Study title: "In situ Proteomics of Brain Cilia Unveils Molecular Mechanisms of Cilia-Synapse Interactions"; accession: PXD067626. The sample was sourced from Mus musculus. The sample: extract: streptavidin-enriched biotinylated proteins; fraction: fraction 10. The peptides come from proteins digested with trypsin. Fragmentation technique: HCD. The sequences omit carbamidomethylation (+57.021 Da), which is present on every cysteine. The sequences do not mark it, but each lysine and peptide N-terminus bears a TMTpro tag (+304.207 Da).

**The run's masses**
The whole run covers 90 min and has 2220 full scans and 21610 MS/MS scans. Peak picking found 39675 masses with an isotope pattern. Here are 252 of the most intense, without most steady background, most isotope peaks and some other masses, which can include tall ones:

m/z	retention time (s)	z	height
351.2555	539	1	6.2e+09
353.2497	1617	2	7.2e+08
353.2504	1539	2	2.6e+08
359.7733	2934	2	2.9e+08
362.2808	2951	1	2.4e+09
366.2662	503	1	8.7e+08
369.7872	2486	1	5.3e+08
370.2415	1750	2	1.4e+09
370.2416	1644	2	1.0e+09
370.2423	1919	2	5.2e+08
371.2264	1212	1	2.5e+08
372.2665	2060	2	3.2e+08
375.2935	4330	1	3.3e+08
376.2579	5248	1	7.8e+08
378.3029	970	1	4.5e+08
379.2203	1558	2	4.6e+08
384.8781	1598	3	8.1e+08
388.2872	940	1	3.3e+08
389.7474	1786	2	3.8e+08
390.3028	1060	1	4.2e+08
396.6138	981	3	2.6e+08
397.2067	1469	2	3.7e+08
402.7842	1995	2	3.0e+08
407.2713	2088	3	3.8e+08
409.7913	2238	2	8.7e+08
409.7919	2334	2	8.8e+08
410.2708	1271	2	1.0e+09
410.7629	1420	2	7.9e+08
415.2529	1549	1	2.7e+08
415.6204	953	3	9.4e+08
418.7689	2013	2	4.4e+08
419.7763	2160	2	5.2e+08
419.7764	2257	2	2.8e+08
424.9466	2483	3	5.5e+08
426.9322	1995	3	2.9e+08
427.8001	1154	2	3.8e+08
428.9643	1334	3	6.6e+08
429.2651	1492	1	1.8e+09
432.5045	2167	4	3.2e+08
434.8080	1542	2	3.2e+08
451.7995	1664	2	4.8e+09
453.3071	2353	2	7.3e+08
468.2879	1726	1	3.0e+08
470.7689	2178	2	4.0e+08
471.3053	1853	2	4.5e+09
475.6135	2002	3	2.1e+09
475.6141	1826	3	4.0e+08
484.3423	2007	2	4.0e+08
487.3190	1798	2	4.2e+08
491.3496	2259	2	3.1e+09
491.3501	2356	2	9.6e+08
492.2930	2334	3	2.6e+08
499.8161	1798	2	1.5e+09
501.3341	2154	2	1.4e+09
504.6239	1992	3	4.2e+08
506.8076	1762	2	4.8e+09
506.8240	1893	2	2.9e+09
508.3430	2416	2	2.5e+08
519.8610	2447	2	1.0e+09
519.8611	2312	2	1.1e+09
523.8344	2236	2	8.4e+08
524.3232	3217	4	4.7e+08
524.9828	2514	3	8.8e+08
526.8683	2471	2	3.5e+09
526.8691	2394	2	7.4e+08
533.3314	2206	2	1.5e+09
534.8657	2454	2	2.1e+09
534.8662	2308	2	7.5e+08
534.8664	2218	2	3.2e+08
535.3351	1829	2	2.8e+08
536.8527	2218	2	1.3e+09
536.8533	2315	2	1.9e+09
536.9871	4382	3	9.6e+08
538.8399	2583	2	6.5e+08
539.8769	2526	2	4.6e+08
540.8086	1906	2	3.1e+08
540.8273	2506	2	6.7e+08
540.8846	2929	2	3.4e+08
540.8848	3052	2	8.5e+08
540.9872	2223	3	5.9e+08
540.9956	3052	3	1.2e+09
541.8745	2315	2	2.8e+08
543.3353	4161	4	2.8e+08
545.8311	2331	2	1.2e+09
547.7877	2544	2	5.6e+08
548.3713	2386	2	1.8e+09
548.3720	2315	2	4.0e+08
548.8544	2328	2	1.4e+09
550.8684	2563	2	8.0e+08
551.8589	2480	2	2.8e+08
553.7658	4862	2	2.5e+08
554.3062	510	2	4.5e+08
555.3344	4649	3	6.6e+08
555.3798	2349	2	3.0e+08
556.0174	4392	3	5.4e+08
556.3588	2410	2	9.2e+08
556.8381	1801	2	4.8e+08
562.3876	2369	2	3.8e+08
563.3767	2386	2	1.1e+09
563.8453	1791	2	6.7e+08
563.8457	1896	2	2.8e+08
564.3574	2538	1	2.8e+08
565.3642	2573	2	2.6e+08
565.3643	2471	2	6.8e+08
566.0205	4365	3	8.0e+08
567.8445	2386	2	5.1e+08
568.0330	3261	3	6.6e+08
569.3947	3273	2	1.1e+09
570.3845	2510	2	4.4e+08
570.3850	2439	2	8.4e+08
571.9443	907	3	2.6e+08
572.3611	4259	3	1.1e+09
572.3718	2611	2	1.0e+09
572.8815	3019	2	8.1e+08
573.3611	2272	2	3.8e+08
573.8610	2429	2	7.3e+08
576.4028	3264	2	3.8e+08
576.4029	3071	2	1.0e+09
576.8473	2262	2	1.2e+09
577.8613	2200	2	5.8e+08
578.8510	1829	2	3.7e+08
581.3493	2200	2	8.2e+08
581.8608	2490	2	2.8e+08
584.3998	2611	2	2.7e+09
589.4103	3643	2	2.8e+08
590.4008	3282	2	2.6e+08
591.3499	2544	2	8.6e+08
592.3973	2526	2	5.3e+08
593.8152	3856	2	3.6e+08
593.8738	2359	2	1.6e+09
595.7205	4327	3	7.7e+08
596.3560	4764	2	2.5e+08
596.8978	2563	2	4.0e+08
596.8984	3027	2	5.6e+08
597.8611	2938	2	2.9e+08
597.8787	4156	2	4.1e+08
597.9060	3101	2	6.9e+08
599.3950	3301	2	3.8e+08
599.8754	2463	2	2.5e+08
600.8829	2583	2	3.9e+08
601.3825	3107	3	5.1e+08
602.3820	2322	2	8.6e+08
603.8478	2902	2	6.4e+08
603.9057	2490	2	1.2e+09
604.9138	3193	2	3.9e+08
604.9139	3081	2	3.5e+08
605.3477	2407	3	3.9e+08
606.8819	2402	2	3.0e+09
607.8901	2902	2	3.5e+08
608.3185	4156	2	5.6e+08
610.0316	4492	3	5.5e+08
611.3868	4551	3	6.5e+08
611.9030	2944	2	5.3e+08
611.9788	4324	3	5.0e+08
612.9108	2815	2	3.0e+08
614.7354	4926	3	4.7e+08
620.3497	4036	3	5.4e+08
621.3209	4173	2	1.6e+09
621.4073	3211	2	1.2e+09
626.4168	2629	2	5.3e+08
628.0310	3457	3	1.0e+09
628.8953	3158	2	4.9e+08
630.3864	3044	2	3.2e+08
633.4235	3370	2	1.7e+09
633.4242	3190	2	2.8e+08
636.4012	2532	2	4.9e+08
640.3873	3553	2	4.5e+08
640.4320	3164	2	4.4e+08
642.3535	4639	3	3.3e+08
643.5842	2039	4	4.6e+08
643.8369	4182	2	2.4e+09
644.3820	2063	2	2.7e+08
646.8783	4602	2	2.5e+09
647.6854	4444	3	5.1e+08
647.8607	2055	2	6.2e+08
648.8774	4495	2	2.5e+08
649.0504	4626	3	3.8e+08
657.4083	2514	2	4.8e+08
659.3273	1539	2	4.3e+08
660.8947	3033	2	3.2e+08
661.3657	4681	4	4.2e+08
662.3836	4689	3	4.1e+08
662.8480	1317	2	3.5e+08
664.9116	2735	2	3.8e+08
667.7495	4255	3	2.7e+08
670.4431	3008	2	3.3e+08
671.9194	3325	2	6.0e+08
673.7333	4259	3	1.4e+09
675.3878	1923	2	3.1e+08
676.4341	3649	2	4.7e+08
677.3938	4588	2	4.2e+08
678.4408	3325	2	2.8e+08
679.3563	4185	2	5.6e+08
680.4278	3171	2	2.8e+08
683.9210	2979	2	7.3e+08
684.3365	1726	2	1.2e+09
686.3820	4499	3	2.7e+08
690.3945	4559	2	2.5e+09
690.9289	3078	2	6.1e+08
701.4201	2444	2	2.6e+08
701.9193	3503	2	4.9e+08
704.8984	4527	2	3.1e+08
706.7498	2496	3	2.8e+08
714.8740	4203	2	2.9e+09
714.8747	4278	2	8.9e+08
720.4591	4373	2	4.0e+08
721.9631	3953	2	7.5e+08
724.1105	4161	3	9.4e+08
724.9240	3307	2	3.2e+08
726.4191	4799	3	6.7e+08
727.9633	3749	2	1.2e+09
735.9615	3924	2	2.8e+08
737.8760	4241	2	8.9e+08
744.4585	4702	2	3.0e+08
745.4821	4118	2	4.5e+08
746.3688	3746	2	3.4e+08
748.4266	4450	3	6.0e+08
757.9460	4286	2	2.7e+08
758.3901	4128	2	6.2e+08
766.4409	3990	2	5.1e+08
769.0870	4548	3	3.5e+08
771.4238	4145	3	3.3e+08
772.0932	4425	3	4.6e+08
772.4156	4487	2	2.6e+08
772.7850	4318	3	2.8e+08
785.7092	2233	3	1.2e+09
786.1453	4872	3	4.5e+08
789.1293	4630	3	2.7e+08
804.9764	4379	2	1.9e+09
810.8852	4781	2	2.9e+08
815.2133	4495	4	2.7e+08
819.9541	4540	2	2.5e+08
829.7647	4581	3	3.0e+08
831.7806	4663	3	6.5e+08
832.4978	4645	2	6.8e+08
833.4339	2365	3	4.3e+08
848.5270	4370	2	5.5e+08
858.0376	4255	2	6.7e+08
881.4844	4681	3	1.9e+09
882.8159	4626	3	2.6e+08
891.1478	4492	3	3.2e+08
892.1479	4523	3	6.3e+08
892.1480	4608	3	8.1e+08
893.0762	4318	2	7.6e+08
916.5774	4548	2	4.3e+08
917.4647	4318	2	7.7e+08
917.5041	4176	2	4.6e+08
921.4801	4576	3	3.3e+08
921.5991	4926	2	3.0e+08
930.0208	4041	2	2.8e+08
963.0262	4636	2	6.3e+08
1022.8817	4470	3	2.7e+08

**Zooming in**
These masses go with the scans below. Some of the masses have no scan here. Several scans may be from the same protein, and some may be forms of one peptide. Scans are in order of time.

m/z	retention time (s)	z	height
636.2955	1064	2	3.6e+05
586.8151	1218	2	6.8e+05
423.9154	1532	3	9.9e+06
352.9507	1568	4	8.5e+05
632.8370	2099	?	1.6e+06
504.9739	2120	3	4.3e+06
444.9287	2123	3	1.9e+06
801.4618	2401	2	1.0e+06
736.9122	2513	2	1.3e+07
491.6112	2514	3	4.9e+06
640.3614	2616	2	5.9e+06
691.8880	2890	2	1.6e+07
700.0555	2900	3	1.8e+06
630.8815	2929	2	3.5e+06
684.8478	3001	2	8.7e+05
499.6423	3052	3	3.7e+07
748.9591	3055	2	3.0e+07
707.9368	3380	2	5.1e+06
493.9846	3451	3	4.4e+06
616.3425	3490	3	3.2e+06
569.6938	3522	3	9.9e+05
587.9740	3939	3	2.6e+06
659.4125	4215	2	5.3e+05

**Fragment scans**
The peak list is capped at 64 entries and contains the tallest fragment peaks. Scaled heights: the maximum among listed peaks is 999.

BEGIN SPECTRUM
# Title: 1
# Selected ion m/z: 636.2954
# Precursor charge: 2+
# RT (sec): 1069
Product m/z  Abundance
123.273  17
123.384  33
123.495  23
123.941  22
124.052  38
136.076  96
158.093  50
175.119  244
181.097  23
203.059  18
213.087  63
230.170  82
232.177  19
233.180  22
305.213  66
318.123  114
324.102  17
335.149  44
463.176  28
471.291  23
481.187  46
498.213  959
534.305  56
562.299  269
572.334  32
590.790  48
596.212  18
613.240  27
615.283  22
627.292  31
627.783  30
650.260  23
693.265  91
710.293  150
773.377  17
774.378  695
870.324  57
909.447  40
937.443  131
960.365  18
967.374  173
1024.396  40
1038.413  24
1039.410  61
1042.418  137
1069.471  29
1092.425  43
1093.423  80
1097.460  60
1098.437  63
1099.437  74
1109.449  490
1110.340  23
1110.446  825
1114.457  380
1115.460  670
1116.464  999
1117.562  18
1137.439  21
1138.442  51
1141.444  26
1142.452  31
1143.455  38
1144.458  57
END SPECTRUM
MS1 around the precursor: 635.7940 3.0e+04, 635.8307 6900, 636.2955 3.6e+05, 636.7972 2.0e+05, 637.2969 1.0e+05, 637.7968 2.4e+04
Annotated peaks: 175.12 y1 +R, 335.15 y2 +C, 498.21 y3 +Y, 613.24 y4 +D, 710.29 y5 +P, 870.32 y6 +C, 562.30 b2 +PC, 774.38 b4 +PD, 937.44 b5 +Y, 158.09 y1-NH3, 318.12 y2-NH3, 481.19 y3-NH3, 596.21 y4-NH3, 693.27 y5-NH3, 534.31 a2, 909.45 a5, 627.29 precursor-H2O++, 627.78 precursor-NH3++, 136.08 immonium Y, 305.21 tag ion
Top hit: PCPDYCR
Confidence in the match: 99%
From: Glypican-1 (Gpc1, Q9QZF2)

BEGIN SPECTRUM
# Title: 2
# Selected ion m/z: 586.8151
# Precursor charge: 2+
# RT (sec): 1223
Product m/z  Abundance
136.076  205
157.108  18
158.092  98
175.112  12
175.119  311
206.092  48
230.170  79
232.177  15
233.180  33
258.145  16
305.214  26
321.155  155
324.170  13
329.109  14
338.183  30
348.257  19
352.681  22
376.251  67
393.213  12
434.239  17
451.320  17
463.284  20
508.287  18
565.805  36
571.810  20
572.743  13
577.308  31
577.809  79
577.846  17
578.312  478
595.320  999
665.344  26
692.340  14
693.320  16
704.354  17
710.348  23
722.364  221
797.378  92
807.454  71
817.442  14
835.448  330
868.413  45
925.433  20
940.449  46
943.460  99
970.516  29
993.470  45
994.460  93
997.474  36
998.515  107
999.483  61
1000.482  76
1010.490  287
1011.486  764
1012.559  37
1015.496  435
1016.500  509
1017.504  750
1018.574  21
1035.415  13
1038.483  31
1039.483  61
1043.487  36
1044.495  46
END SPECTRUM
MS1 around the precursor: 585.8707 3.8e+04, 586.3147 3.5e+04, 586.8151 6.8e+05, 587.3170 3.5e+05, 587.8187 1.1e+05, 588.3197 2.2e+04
Annotated peaks: 175.12 y1 +R, 338.18 y2 +Y, 508.29 y4 +GL, 595.32 y5 +S, 710.35 y6 +D, 797.38 y7 +S, 376.25 b1 +A, 463.28 b2 +S, 578.31 b3 +D, 665.34 b4 +S, 722.36 b5 +G, 835.45 b6 +L, 998.52 b7 +Y, 157.11 y1-H2O, 158.09 y1-NH3, 321.16 y2-NH3, 434.24 y3-NH3, 577.31 y5-H2O, 692.34 y6-H2O, 693.32 y6-NH3, 704.35 b5-H2O, 817.44 b6-H2O, 348.26 a1, 807.45 a6, 970.52 a7, 577.81 precursor-H2O++, 258.15 int(SGL), 136.08 immonium Y, 305.21 tag ion
Top hit: ASDSGLYR
Confidence in the match: 99%
From: Neurocan core protein (Ncan, P55066)

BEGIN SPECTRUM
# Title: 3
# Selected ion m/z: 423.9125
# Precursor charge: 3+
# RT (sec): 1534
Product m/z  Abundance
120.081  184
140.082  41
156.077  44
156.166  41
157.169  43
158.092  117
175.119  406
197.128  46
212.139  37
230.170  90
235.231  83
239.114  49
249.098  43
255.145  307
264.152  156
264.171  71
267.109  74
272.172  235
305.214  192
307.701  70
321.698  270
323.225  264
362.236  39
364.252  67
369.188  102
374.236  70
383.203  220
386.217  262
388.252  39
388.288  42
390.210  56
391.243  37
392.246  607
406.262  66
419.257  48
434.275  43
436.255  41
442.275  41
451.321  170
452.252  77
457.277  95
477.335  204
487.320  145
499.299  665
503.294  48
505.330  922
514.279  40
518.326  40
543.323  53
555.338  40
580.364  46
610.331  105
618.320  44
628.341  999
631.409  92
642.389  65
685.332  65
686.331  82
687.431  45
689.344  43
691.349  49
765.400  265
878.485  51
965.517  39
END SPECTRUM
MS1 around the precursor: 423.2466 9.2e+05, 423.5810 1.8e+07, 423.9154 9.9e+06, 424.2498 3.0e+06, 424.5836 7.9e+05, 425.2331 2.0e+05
Annotated peaks: 175.12 y1 +R, 272.17 y2 +P, 386.22 y3 +N, 499.30 y4 +L, 628.34 y5 +E, 765.40 y6 +H, 383.20 y6++, 878.49 y7 +L, 392.25 b1 +S, 505.33 b2 +L, 642.39 b3 +H, 321.70 b3++, 158.09 y1-NH3, 255.15 y2-NH3, 369.19 y3-NH3, 610.33 y5-H2O, 487.32 b2-H2O, 364.25 a1, 477.34 a2, 239.11 int(HE-CO), 249.10 int(HE-H2O), 267.11 int(HE), 305.21 tag ion
Top hit: SLHELNPR
Confidence in the match: 99%
From: Queuosine 5'-phosphate N-glycosylase/hydrolase (QNG1, G3X8U3)

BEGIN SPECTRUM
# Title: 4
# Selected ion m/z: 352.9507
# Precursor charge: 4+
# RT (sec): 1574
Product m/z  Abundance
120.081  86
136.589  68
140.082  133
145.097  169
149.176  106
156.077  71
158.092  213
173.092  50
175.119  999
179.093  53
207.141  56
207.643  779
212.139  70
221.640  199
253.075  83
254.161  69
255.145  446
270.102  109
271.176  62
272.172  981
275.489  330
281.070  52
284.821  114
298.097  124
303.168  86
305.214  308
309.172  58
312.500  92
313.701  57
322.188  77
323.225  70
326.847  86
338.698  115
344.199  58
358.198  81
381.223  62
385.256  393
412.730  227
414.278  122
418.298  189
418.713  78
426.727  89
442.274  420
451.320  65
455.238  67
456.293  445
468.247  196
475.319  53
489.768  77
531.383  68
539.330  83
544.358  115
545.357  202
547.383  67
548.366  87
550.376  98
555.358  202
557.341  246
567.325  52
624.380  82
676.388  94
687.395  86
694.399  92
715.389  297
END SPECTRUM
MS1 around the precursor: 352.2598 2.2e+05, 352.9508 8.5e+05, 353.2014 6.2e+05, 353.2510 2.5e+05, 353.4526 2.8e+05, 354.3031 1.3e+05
Annotated peaks: 175.12 y1 +R, 272.17 y2 +P, 136.59 y2++, 385.26 y3 +L, 456.29 y4 +A, 557.34 y5 +T, 694.40 y6 +H, 442.27 b1 +H, 221.64 b1++, 555.36 b2 +L, 715.39 b3 +C, 358.20 b3++, 426.73 b4++ +H, 284.82 b4+++, 158.09 y1-NH3, 254.16 y2-H2O, 255.15 y2-NH3, 539.33 y5-H2O, 676.39 y6-H2O, 338.70 y6-H2O++, 418.71 y7-H2O++, 468.25 b5-H2O++, 414.28 a1, 687.40 a3, 145.10 int(TA-CO), 173.09 int(TA), 270.10 int(CH-CO), 298.10 int(CH), 305.21 tag ion
Top hit: HLCHTALPR
Confidence in the match: 99%
From: Actin-binding protein WASF1 (Wasf1, Q8R5H6)

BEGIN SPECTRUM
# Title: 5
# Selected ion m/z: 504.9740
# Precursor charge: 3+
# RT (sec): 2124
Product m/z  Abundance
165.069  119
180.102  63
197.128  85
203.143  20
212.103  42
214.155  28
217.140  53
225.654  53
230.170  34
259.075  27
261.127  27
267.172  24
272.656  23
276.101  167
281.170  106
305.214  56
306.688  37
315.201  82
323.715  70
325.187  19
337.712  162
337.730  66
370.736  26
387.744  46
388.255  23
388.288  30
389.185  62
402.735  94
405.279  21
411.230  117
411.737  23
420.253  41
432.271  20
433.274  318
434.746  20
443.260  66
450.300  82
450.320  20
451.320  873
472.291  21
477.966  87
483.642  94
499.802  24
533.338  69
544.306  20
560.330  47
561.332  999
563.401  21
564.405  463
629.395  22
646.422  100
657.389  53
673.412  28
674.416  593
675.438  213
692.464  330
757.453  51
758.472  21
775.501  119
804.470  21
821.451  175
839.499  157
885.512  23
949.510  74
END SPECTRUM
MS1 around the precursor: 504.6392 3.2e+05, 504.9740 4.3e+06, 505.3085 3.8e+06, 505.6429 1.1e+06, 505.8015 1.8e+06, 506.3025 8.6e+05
Annotated peaks: 451.32 y1 +K, 564.41 y2 +L, 692.46 y3 +Q, 839.50 y4 +M(+15.99), 420.25 y4++, 433.27 b1 +Q, 561.33 b2 +Q, 674.42 b3 +I, 821.45 b4 +M(+15.99), 949.51 b5 +Q, 675.44 y3-NH3, 775.50 y4-CH4SO, 388.26 y4-CH4SO++, 411.74 y4-NH3++, 544.31 b2-NH3, 657.39 b3-NH3, 757.45 b4-CH4SO, 885.51 b5-CH4SO, 405.28 a1, 533.34 a2, 646.42 a3, 483.64 precursor-CH4SO+++, 261.13 int(IM(+15.99)), 276.10 int(M(+15.99)Q), 389.19 int(QIM(+15.99)), 305.21 tag ion
Top hit: QQIM(+15.99)QLK
Confidence in the match: 99%
From: Glypican-1 (Gpc1, Q9QZF2)

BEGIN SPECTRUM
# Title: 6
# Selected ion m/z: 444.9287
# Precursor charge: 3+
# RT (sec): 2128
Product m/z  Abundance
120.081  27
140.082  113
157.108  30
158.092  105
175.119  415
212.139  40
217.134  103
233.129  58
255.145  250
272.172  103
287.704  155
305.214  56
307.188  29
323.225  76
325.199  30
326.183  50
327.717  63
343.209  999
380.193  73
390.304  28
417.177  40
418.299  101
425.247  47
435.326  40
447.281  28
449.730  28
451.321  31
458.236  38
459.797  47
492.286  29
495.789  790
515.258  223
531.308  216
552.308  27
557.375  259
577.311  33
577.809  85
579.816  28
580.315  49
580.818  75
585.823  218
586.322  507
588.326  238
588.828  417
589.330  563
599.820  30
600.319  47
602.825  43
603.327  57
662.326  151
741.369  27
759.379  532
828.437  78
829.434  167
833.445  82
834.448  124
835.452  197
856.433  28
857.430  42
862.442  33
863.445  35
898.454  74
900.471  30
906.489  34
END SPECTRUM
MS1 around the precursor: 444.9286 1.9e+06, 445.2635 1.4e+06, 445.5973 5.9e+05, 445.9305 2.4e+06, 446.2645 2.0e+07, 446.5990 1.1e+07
Annotated peaks: 175.12 y1 +R, 272.17 y2 +P, 343.21 y3 +A, 458.24 y4 +D, 515.26 y5 +G, 662.33 y6 +F, 759.38 y7 +P, 380.19 y7++, 418.30 b1 +L, 287.70 b2++ +R, 495.79 b6++, 531.31 b7++ +A, 157.11 y1-H2O, 158.09 y1-NH3, 255.15 y2-NH3, 325.20 y3-H2O, 326.18 y3-NH3, 741.37 y7-H2O, 898.45 y8-NH3, 449.73 y8-NH3++, 557.38 b2-NH3, 327.72 b3-NH3++, 390.30 a1, 417.18 int(PFGD), 120.08 immonium F, 305.21 tag ion
Top hit: LRPFGDAPR
Confidence in the match: 99%
From: Glypican-1 (Gpc1, Q9QZF2)

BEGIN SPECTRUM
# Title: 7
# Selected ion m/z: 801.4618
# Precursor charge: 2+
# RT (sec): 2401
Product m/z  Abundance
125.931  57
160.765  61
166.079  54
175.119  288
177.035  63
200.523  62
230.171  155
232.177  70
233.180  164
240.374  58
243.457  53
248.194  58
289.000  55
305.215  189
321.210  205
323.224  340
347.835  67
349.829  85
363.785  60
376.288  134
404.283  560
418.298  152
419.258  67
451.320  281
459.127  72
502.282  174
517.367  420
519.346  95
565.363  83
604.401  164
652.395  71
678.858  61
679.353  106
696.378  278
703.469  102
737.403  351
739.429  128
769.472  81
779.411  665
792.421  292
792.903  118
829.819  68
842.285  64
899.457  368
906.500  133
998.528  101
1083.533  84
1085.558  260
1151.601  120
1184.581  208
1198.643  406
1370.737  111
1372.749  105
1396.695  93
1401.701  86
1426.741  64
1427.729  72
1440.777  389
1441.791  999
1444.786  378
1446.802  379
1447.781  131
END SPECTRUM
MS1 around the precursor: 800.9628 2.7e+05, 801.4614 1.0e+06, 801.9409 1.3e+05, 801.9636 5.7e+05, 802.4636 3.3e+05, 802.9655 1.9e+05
Annotated peaks: 451.32 y1 +K, 565.36 y2 +N, 652.40 y3 +S, 739.43 y4 +S, 899.46 y5 +C, 998.53 y6 +V, 1085.56 y7 +S, 1198.64 y8 +L, 404.28 b1 +V, 517.37 b2 +L, 604.40 b3 +S, 703.47 b4 +V, 1151.60 b8, 376.29 a1, 305.22 tag ion
Top hit: VLSVCSSNK
Confidence in the match: 99%
From: Catenin beta-1 (Ctnnb1, Q02248)

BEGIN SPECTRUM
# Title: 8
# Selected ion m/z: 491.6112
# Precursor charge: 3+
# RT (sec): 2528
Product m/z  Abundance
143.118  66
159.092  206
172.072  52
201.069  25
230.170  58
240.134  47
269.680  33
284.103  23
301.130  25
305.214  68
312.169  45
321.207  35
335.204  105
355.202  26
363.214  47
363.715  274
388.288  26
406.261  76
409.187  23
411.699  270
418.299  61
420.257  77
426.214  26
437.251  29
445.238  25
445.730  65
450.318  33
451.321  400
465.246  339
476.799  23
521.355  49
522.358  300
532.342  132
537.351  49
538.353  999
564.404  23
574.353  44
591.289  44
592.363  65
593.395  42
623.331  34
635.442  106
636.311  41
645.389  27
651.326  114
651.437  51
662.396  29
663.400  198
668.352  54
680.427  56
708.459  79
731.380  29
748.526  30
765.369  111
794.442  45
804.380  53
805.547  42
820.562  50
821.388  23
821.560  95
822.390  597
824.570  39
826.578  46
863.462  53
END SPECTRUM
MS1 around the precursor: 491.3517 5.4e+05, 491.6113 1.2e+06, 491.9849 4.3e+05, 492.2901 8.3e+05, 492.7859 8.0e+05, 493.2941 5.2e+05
Annotated peaks: 451.32 y1 +K, 538.35 y2 +S, 269.68 y2++, 651.44 y3 +I, 708.46 y4 +G, 465.25 b1 +C, 651.33 b2 +W, 765.37 b3 +N, 822.39 b4 +G, 804.38 b4-H2O, 437.25 a1, 623.33 a2, 172.07 int(NG), 301.13 int(WN), 159.09 immonium W, 305.21 tag ion
Top hit: CWNGISK
Confidence in the match: 99%
From: Glypican-1 (Gpc1, Q9QZF2)
Further peaks fit a co-eluting peptide: LSSAMSAAK/3 at m/z 491.96, with 522.36 y2, 592.36 b3, 593.40 y3, 663.40 b4, 680.43 y4, 794.44 b5

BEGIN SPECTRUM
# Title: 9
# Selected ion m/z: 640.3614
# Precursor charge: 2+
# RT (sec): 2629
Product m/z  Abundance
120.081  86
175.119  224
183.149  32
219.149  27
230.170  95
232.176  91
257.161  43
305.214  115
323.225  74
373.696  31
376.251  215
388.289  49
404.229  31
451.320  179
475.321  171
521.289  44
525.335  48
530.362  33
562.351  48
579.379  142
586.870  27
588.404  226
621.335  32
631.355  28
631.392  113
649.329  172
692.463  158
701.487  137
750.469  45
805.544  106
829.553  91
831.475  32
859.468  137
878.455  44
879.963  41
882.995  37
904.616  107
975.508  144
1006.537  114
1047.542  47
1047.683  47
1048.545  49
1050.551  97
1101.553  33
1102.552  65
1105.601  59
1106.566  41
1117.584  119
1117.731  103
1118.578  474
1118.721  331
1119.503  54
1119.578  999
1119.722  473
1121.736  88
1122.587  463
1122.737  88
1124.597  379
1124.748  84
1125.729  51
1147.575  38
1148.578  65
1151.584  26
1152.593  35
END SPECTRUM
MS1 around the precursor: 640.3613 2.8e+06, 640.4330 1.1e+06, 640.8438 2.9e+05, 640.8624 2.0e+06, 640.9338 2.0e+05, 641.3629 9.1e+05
Annotated peaks: 175.12 y1 +R, 631.39 y5, 878.46 y7 +SC, 649.33 b3 +PSC, 859.47 b5 +PL, 1006.54 b6 +F, 1105.60 b7 +V, 257.16 y2-NH3, 404.23 y3-NH3, 621.34 a3, 831.48 a5, 631.36 precursor-H2O++, 120.08 immonium F, 305.21 tag ion
Top hit: PSCPLFVR
Confidence in the match: 65%
From: Transmembrane protein 33 (Tmem33, Q9CR67), if the peptide is right

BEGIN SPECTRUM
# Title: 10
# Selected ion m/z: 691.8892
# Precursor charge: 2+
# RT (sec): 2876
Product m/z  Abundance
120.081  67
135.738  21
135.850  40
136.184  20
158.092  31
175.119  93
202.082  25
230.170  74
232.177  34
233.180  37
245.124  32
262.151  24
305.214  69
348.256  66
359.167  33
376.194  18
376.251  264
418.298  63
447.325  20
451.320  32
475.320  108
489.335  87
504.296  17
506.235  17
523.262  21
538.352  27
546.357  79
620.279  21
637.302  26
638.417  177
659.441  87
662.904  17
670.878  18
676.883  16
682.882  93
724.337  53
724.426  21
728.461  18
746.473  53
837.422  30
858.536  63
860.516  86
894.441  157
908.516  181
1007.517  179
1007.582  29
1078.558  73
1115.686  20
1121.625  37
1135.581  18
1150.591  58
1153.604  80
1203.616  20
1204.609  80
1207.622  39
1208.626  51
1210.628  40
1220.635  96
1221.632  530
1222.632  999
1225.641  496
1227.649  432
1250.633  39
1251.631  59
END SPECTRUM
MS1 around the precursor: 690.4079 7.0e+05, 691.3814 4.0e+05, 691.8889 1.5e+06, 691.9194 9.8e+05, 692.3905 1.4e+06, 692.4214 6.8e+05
Annotated peaks: 175.12 y1 +R, 262.15 y2 +S, 376.19 y3 +N, 523.26 y4 +F, 637.30 y5 +N, 724.34 y6 +S, 837.42 y7 +L, 894.44 y8 +G, 1007.52 y9 +L, 376.25 b1 +A, 489.34 b2 +L, 546.36 b3 +G, 659.44 b4 +L, 746.47 b5 +S, 860.52 b6 +N, 1007.58 b7 +F, 1121.63 b8 +N, 158.09 y1-NH3, 245.12 y2-NH3, 359.17 y3-NH3, 506.24 y4-NH3, 620.28 y5-NH3, 728.46 b5-H2O, 348.26 a1, 682.88 precursor-H2O++, 120.08 immonium F, 305.21 tag ion
Top hit: ALGLSNFNSR
Confidence in the match: 99%
From: Aldo-keto reductase family 1 member A1 (Akr1a1, Q9JII6)

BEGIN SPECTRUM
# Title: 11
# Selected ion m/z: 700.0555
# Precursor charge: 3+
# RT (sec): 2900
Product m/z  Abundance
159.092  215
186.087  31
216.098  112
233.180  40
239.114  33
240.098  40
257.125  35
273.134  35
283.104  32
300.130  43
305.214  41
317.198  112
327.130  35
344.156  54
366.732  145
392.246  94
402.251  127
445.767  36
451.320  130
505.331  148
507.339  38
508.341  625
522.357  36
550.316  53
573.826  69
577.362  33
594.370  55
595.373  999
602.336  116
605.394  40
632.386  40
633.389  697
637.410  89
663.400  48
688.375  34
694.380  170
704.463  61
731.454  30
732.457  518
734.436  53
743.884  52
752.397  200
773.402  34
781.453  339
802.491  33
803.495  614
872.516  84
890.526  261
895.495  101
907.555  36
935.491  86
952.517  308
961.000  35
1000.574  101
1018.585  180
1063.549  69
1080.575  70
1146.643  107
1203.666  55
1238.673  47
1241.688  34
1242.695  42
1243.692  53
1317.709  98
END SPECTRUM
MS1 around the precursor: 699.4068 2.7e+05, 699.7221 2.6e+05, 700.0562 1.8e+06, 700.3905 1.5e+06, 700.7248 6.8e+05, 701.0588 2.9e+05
Annotated peaks: 451.32 y1 +K, 508.34 y2 +G, 595.37 y3 +S, 781.45 y4 +W, 895.50 y5 +N, 952.52 y6 +G, 1080.58 y7 +Q, 392.25 b1 +S, 505.33 b2 +L, 633.39 b3 +Q, 732.46 b4 +V, 803.50 b5 +A, 890.53 b6 +S, 1018.59 b7 +Q, 1146.64 b8 +Q, 1203.67 b9 +G, 1317.71 b10 +N, 577.36 y3-H2O, 935.49 y6-NH3, 1063.55 y7-NH3, 872.52 b6-H2O, 1000.57 b7-H2O, 605.39 a3, 704.46 a4, 694.38 precursor-NH3+++, 186.09 int(QG), 216.10 int(SQ), 257.13 int(QQ), 300.13 int(QGN), 344.16 int(SQQ), 159.09 immonium W, 305.21 tag ion
Top hit: SLQVASQQGNWSGK
Confidence in the match: 99%
From: Superkiller complex protein 3 (Skic3, F8VPK0)

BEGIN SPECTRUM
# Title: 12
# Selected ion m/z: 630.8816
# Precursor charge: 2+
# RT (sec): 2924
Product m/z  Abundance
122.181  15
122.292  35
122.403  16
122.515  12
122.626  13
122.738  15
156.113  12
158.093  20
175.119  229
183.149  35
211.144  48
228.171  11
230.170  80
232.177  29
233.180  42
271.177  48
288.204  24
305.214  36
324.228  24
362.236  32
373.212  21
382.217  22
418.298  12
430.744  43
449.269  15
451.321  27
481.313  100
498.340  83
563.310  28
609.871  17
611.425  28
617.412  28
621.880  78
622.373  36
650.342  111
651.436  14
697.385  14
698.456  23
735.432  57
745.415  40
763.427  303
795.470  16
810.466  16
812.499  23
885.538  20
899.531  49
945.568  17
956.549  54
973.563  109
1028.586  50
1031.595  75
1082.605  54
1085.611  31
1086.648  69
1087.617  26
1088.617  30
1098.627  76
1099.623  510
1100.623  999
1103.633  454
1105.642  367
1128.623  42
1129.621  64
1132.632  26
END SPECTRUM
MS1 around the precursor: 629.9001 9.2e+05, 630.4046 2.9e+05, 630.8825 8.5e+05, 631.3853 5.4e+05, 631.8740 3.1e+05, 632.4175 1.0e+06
Annotated peaks: 175.12 y1 +R, 288.20 y2 +L, 498.34 y4 +PL, 611.43 y5 +L, 698.46 y6 +S, 812.50 y7 +N, 899.53 y8 +S, 362.24 b1 +G, 449.27 b2 +S, 563.31 b3 +N, 650.34 b4 +S, 763.43 b5 +L, 973.56 b7 +PL, 1086.65 b8 +L, 158.09 y1-NH3, 271.18 y2-NH3, 481.31 y4-NH3, 795.47 y7-NH3, 745.42 b5-H2O, 735.43 a5, 945.57 a7, 621.88 precursor-H2O++, 622.37 precursor-NH3++, 324.23 int(LPL), 305.21 tag ion
Top hit: GSNSLPLLR
Confidence in the match: 99%
From: Transmembrane protein 33 (Tmem33, Q9CR67)

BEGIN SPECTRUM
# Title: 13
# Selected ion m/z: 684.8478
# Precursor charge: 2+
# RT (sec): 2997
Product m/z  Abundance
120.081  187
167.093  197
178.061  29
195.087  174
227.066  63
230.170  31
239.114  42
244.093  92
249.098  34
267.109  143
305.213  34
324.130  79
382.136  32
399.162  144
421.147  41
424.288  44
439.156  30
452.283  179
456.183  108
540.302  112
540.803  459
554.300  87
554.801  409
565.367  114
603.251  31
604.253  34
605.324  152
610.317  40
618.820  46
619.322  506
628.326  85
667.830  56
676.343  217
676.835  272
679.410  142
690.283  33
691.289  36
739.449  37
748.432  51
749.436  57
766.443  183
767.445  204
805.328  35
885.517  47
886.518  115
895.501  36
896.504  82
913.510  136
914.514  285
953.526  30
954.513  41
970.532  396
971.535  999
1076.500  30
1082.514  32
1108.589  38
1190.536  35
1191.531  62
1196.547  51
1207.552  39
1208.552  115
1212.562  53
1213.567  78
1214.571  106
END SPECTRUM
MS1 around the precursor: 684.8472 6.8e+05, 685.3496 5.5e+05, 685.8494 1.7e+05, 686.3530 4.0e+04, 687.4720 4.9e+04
Annotated peaks: 399.16 y3 +HEN, 456.18 y4 +G, 603.25 y5 +F, 690.28 y6 +S, 452.28 b1 +F, 565.37 b2 +I, 679.41 b3 +N, 766.44 b4 +S, 913.51 b5 +F, 970.53 b6 +G, 554.30 b7++ +H, 618.82 b8++ +E, 244.09 y2-H2O, 382.14 y3-NH3, 439.16 y4-NH3, 748.43 b4-H2O, 895.50 b5-H2O, 424.29 a1, 885.52 a5, 324.13 int(GHE), 120.08 immonium F, 305.21 tag ion
Top hit: FINSFGHEN
Confidence in the match: 99%
From: Neurocan core protein (Ncan, P55066)

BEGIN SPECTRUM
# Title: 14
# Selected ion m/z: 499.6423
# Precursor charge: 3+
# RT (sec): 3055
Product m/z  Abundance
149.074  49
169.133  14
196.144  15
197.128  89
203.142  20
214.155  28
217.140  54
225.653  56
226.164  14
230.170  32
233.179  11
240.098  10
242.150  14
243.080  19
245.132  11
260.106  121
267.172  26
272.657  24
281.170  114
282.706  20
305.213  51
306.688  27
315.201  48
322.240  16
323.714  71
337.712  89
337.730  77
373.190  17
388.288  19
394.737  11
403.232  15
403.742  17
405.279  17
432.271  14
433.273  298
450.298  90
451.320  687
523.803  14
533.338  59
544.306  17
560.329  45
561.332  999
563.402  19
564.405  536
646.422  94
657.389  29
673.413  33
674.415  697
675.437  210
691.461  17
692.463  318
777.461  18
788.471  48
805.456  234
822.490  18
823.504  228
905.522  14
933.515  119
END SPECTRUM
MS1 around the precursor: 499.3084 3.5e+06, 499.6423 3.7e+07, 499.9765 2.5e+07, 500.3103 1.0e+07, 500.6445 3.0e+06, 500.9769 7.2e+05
Against scan 5, the neutral mass is about 16.00 Da lighter. Shared peaks include scan 5's b1, b2, b3, y1, y2 and y3. Moved by the same mass: that scan's b4 to 805.46, b5 to 933.52, y4 to 823.50.
Annotated peaks: 451.32 y1 +K, 226.16 y1++, 564.41 y2 +L, 282.71 y2++, 692.46 y3 +Q, 823.50 y4 +M, 433.27 b1 +Q, 561.33 b2 +Q, 674.42 b3 +I, 805.46 b4 +M, 933.52 b5 +Q, 675.44 y3-NH3, 403.74 y4-NH3++, 544.31 b2-NH3, 657.39 b3-NH3, 405.28 a1, 533.34 a2, 646.42 a3, 777.46 a4, 905.52 a5, 214.16 int(QI-CO), 242.15 int(QI), 245.13 int(IM), 260.11 int(MQ), 373.19 int(QIM), 305.21 tag ion
Top hit: QQIMQLK
Confidence in the match: 99%
From: Glypican-1 (Gpc1, Q9QZF2)

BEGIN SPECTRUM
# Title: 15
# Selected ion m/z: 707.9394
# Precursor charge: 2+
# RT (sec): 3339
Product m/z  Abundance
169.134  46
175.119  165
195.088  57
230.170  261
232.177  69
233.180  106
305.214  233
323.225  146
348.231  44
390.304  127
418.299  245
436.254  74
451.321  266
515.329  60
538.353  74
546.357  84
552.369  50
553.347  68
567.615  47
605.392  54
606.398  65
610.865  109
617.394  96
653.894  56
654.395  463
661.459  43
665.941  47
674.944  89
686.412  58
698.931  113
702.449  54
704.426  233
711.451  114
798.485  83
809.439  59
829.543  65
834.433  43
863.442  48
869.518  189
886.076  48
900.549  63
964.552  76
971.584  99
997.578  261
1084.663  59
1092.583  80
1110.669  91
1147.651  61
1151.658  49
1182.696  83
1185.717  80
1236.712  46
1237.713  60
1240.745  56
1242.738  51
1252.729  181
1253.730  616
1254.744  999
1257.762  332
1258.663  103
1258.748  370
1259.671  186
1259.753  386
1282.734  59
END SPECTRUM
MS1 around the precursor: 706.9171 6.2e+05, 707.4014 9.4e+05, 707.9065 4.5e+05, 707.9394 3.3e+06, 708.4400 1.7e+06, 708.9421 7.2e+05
Annotated peaks: 175.12 y1 +R, 515.33 y5, 711.45 y7 +PV, 798.49 y8 +S, 869.52 y9 +A, 997.58 y10 +Q, 418.30 b1 +L, 546.36 b2 +Q, 617.39 b3 +A, 704.43 b4 +S, 900.55 b6 +PV, 971.58 b7 +A, 1084.66 b8 +L, 686.41 b4-H2O, 390.30 a1, 698.93 precursor-H2O++, 305.21 tag ion
Top hit: LQASPVALGVR
Confidence in the match: 99%
From: Activator of 90 kDa heat shock protein ATPase homolog 2 (Ahsa2, Q8N9S3)

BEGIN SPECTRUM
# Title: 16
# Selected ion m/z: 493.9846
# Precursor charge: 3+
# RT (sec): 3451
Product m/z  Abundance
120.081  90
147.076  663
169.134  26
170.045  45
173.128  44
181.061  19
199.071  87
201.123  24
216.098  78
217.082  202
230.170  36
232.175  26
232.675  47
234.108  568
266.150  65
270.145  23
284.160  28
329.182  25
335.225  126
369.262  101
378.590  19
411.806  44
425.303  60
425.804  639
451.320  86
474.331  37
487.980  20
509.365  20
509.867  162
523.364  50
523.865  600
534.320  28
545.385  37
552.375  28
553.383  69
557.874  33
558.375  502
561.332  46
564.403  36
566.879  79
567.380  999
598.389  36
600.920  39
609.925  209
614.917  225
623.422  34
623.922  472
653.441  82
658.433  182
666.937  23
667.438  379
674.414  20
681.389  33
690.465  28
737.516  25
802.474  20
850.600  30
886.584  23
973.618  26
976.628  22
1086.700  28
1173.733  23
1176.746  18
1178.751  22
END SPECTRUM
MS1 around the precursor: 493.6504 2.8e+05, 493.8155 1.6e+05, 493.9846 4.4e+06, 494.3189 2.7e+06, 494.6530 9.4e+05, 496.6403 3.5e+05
Annotated peaks: 147.08 y1 +Q, 234.11 y2 +S, 737.52 b1 +K, 369.26 b1++, 850.60 b2 +L, 425.80 b2++, 474.33 b3++ +P, 523.87 b4++ +V, 567.38 b5++ +S, 623.92 b6++ +L, 667.44 b7++ +S, 216.10 y2-H2O, 217.08 y2-NH3, 329.18 y3-H2O, 558.38 b5-H2O++, 614.92 b6-H2O++, 658.43 b7-H2O++, 487.98 precursor-H2O+++, 173.13 int(SL-CO), 201.12 int(SL), 266.15 int(PVS-H2O), 284.16 int(PVS)
Top hit: KLPVSLSQ
Confidence in the match: 99%
From: Peroxisomal membrane protein PEX16 (Pex16, Q91XC9)

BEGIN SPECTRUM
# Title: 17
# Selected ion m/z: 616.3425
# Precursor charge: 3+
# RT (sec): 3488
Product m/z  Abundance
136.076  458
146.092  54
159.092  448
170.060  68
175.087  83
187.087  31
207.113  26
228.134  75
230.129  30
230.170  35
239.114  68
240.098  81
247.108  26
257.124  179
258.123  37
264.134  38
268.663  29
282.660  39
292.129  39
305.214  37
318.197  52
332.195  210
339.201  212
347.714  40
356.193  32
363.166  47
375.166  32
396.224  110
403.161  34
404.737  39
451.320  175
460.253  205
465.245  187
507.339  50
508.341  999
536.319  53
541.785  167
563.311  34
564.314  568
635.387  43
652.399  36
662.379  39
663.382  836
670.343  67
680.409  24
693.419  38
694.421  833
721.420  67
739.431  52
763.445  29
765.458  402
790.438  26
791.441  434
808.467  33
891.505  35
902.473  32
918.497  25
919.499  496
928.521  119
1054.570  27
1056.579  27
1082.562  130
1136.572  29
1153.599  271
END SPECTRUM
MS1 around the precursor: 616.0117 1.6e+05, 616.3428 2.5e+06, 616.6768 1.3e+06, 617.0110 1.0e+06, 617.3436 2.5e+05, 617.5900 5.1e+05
Annotated peaks: 451.32 y1 +K, 508.34 y2 +G, 694.42 y3 +W, 347.71 y3++, 765.46 y4 +A, 928.52 y5 +Y, 1056.58 y6 +Q, 465.25 b1 +C, 564.31 b2 +V, 663.38 b3 +V, 791.44 b4 +Q, 919.50 b5 +Q, 1082.56 b6 +Y, 1153.60 b7 +A, 339.20 y3-NH3++, 902.47 b5-NH3, 1136.57 b7-NH3, 536.32 a2, 635.39 a3, 763.45 a4, 891.51 a5, 1054.57 a6, 228.13 int(VQ), 230.13 int(AW-CO), 257.12 int(QQ), 258.12 int(AW), 264.13 int(QY-CO), 292.13 int(QY), 356.19 int(VQQ), 363.17 int(QYA), 136.08 immonium Y, 159.09 immonium W, 305.21 tag ion
Top hit: CVVQQYAWGK
Confidence in the match: 99%
From: Mannose-6-phosphate isomerase (Mpi, Q924M7)

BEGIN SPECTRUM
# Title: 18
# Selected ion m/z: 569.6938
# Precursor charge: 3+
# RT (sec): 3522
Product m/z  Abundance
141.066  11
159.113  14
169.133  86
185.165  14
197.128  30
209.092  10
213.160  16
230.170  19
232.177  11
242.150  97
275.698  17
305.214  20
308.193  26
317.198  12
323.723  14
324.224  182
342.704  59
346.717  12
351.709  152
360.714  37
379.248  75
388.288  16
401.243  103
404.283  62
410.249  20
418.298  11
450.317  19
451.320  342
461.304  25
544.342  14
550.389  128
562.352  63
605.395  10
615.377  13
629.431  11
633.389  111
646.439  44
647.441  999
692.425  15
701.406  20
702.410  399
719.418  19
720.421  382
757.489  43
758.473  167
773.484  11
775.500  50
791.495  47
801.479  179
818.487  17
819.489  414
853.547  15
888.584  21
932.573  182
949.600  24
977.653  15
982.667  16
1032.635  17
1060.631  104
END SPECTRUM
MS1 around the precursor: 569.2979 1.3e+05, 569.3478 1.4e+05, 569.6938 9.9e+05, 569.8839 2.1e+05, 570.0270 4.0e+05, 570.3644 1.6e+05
Annotated peaks: 451.32 y1 +K, 550.39 y2 +V, 275.70 y2++, 647.44 y3 +P, 324.22 y3++, 775.50 y4 +Q, 888.58 y5 +L, 404.28 b1 +V, 461.30 b2 +G, 562.35 b3 +T, 633.39 b4 +A, 720.42 b5 +S, 819.49 b6 +V, 932.57 b7 +L, 1060.63 b8 +Q, 629.43 y3-H2O, 757.49 y4-H2O, 758.47 y4-NH3, 544.34 b3-H2O, 615.38 b4-H2O, 702.41 b5-H2O, 801.48 b6-H2O, 605.40 a4, 692.43 a5, 791.50 a6, 1032.64 a8, 169.13 int(PV-CO), 185.17 int(VL-CO), 197.13 int(PV), 213.16 int(VL), 242.15 int(LQ), 305.21 tag ion
Top hit: VGTASVLQPVK
Confidence in the match: 99%
From: Transcriptional regulator QRICH1 (Qrich1, Q3UA37)

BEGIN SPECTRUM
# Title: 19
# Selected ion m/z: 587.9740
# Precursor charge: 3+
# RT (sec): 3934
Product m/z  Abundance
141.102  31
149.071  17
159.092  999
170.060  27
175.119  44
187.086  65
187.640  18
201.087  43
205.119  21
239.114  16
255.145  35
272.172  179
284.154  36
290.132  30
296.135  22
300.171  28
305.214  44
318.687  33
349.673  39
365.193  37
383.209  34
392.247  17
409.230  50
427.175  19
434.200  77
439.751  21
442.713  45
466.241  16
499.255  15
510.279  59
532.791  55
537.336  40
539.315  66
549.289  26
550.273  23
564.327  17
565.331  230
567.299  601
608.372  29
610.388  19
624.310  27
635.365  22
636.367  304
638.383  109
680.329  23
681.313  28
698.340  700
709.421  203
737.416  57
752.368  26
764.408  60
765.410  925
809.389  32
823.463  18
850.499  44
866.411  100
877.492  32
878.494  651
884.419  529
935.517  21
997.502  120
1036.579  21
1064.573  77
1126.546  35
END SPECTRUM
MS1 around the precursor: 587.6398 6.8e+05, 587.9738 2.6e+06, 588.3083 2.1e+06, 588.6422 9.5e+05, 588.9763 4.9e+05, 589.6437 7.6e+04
Annotated peaks: 175.12 y1 +R, 272.17 y2 +P, 409.23 y3 +H, 205.12 y3++, 510.28 y4 +T, 567.30 y5 +G, 284.15 y5++, 698.34 y6 +M, 349.67 y6++, 884.42 y7 +W, 442.71 y7++, 997.50 y8 +L, 499.26 y8++, 1126.55 y9 +E, 565.33 b2 +PY, 636.37 b3 +A, 765.41 b4 +E, 878.49 b5 +L, 1064.57 b6 +W, 255.15 y2-NH3, 549.29 y5-H2O, 550.27 y5-NH3, 680.33 y6-H2O, 681.31 y6-NH3, 866.41 y7-H2O, 434.20 y7-NH3++, 537.34 a2, 608.37 a3, 737.42 a4, 850.50 a5, 1036.58 a6, 201.09 int(AE), 239.11 int(TH), 296.14 int(GTH), 300.17 int(LW), 427.18 int(MGTH), 159.09 immonium W, 305.21 tag ion
Top hit: PYAELWMGTHPR
Confidence in the match: 99%
From: Mannose-6-phosphate isomerase (Mpi, Q924M7)

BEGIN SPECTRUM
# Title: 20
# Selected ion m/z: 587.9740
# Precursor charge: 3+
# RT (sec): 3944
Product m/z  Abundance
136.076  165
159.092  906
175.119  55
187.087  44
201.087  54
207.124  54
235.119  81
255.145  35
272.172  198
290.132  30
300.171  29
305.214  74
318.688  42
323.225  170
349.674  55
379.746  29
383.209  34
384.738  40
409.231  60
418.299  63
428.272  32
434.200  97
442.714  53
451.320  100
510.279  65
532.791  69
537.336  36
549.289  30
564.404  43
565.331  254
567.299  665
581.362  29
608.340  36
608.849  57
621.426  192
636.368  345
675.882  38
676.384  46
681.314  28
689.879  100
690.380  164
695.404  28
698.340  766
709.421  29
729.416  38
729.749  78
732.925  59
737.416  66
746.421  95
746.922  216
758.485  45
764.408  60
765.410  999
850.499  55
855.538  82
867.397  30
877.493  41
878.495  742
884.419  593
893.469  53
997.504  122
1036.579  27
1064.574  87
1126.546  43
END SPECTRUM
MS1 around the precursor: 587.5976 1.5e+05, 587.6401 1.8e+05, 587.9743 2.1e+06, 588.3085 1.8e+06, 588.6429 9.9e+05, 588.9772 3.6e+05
Same precursor as scan 19 and at about the same time. The peaks in common include scan 19's y4, y5, y6, y6++, y7, y7++, y8 and y9.
Annotated peaks: 175.12 y1 +R, 272.17 y2 +P, 409.23 y3 +H, 510.28 y4 +T, 567.30 y5 +G, 698.34 y6 +M, 349.67 y6++, 884.42 y7 +W, 442.71 y7++, 997.50 y8 +L, 1126.55 y9 +E, 565.33 b2 +PY, 636.37 b3 +A, 765.41 b4 +E, 878.50 b5 +L, 1064.57 b6 +W, 255.15 y2-NH3, 549.29 y5-H2O, 681.31 y6-NH3, 867.40 y7-NH3, 434.20 y7-NH3++, 537.34 a2, 737.42 a4, 850.50 a5, 1036.58 a6, 201.09 int(AE), 207.12 int(HP-CO), 235.12 int(HP), 300.17 int(LW), 136.08 immonium Y, 159.09 immonium W, 305.21 tag ion
Top hit: PYAELWMGTHPR
Confidence in the match: 99%
From: Mannose-6-phosphate isomerase (Mpi, Q924M7)

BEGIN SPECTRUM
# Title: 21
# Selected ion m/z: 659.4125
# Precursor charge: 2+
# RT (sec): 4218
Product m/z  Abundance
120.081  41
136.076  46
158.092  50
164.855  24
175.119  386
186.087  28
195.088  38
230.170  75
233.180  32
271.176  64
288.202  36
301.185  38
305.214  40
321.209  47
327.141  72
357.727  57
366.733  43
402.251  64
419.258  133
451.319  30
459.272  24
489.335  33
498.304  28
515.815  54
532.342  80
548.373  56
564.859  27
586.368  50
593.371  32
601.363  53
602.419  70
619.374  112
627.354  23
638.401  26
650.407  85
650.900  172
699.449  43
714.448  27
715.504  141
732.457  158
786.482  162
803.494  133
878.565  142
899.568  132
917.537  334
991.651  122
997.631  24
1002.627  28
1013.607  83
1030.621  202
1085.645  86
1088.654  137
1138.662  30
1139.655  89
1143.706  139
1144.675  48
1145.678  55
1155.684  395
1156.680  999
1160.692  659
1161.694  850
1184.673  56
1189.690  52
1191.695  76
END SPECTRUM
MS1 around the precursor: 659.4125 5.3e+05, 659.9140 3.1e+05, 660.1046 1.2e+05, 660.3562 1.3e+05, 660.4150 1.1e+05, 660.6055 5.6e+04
Annotated peaks: 175.12 y1 +R, 288.20 y2 +I, 586.37 y5 +ANI, 699.45 y6 +L, 786.48 y7 +S, 899.57 y8 +I, 419.26 b1 +N, 532.34 b2 +I, 619.37 b3 +S, 732.46 b4 +L, 803.49 b5 +A, 917.54 b6 +N, 1030.62 b7 +I, 1143.71 b8 +I, 158.09 y1-NH3, 271.18 y2-NH3, 498.30 y4-NH3, 601.36 b3-H2O, 714.45 b4-H2O, 1002.63 a7, 650.41 precursor-H2O++, 650.90 precursor-NH3++, 305.21 tag ion
Top hit: NISLANIIR
Confidence in the match: 99%
From: Actin-binding protein WASF1 (Wasf1, Q8R5H6)

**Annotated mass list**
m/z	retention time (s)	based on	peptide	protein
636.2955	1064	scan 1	PCPDYCR	Gpc1
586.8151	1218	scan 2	ASDSGLYR	Ncan
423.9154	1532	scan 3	SLHELNPR	QNG1
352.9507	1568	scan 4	HLCHTALPR	Wasf1
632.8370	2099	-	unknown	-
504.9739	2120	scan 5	QQIM(+15.99)QLK	Gpc1
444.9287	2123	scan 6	LRPFGDAPR	Gpc1
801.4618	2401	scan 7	VLSVCSSNK	Ctnnb1
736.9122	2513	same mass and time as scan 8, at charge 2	CWNGISK	Gpc1
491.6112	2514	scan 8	CWNGISK	Gpc1
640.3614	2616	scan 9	PSCPLFVR (uncertain)	Tmem33, if the peptide is right
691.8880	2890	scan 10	ALGLSNFNSR	Akr1a1
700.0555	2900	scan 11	SLQVASQQGNWSGK	Skic3
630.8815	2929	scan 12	GSNSLPLLR	Tmem33
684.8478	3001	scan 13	FINSFGHEN	Ncan
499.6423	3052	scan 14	QQIMQLK	Gpc1
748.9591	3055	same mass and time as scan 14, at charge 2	QQIMQLK	Gpc1
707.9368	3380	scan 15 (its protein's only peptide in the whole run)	LQASPVALGVR	Ahsa2 (rests on one peptide)
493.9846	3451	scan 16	KLPVSLSQ	Pex16
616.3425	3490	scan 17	CVVQQYAWGK	Mpi
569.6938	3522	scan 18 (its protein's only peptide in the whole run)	VGTASVLQPVK	Qrich1 (rests on one peptide)
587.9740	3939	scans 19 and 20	PYAELWMGTHPR	Mpi
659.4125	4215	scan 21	NISLANIIR	Wasf1

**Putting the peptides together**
- Scans 1, 5, 6, 8 and 14: 4 peptides of Glypican-1 (Gpc1, Q9QZF2). These scans cover residues 198-206, 266-272, 414-420 and 454-460 of its 557 residues.
- Scans 2 and 13: 2 peptides of Neurocan core protein (Ncan, P55066). These scans cover residues 131-138 and 1086-1094 of its 1268 residues.
- Scans 4 and 21: 2 peptides of Actin-binding protein WASF1 (Wasf1, Q8R5H6). These scans cover residues 12-20 and 31-39 of its 559 residues.
- Scans 17, 19 and 20: 2 peptides of Mannose-6-phosphate isomerase (Mpi, Q924M7). These scans cover residues 11-20 and 45-56 of its 423 residues.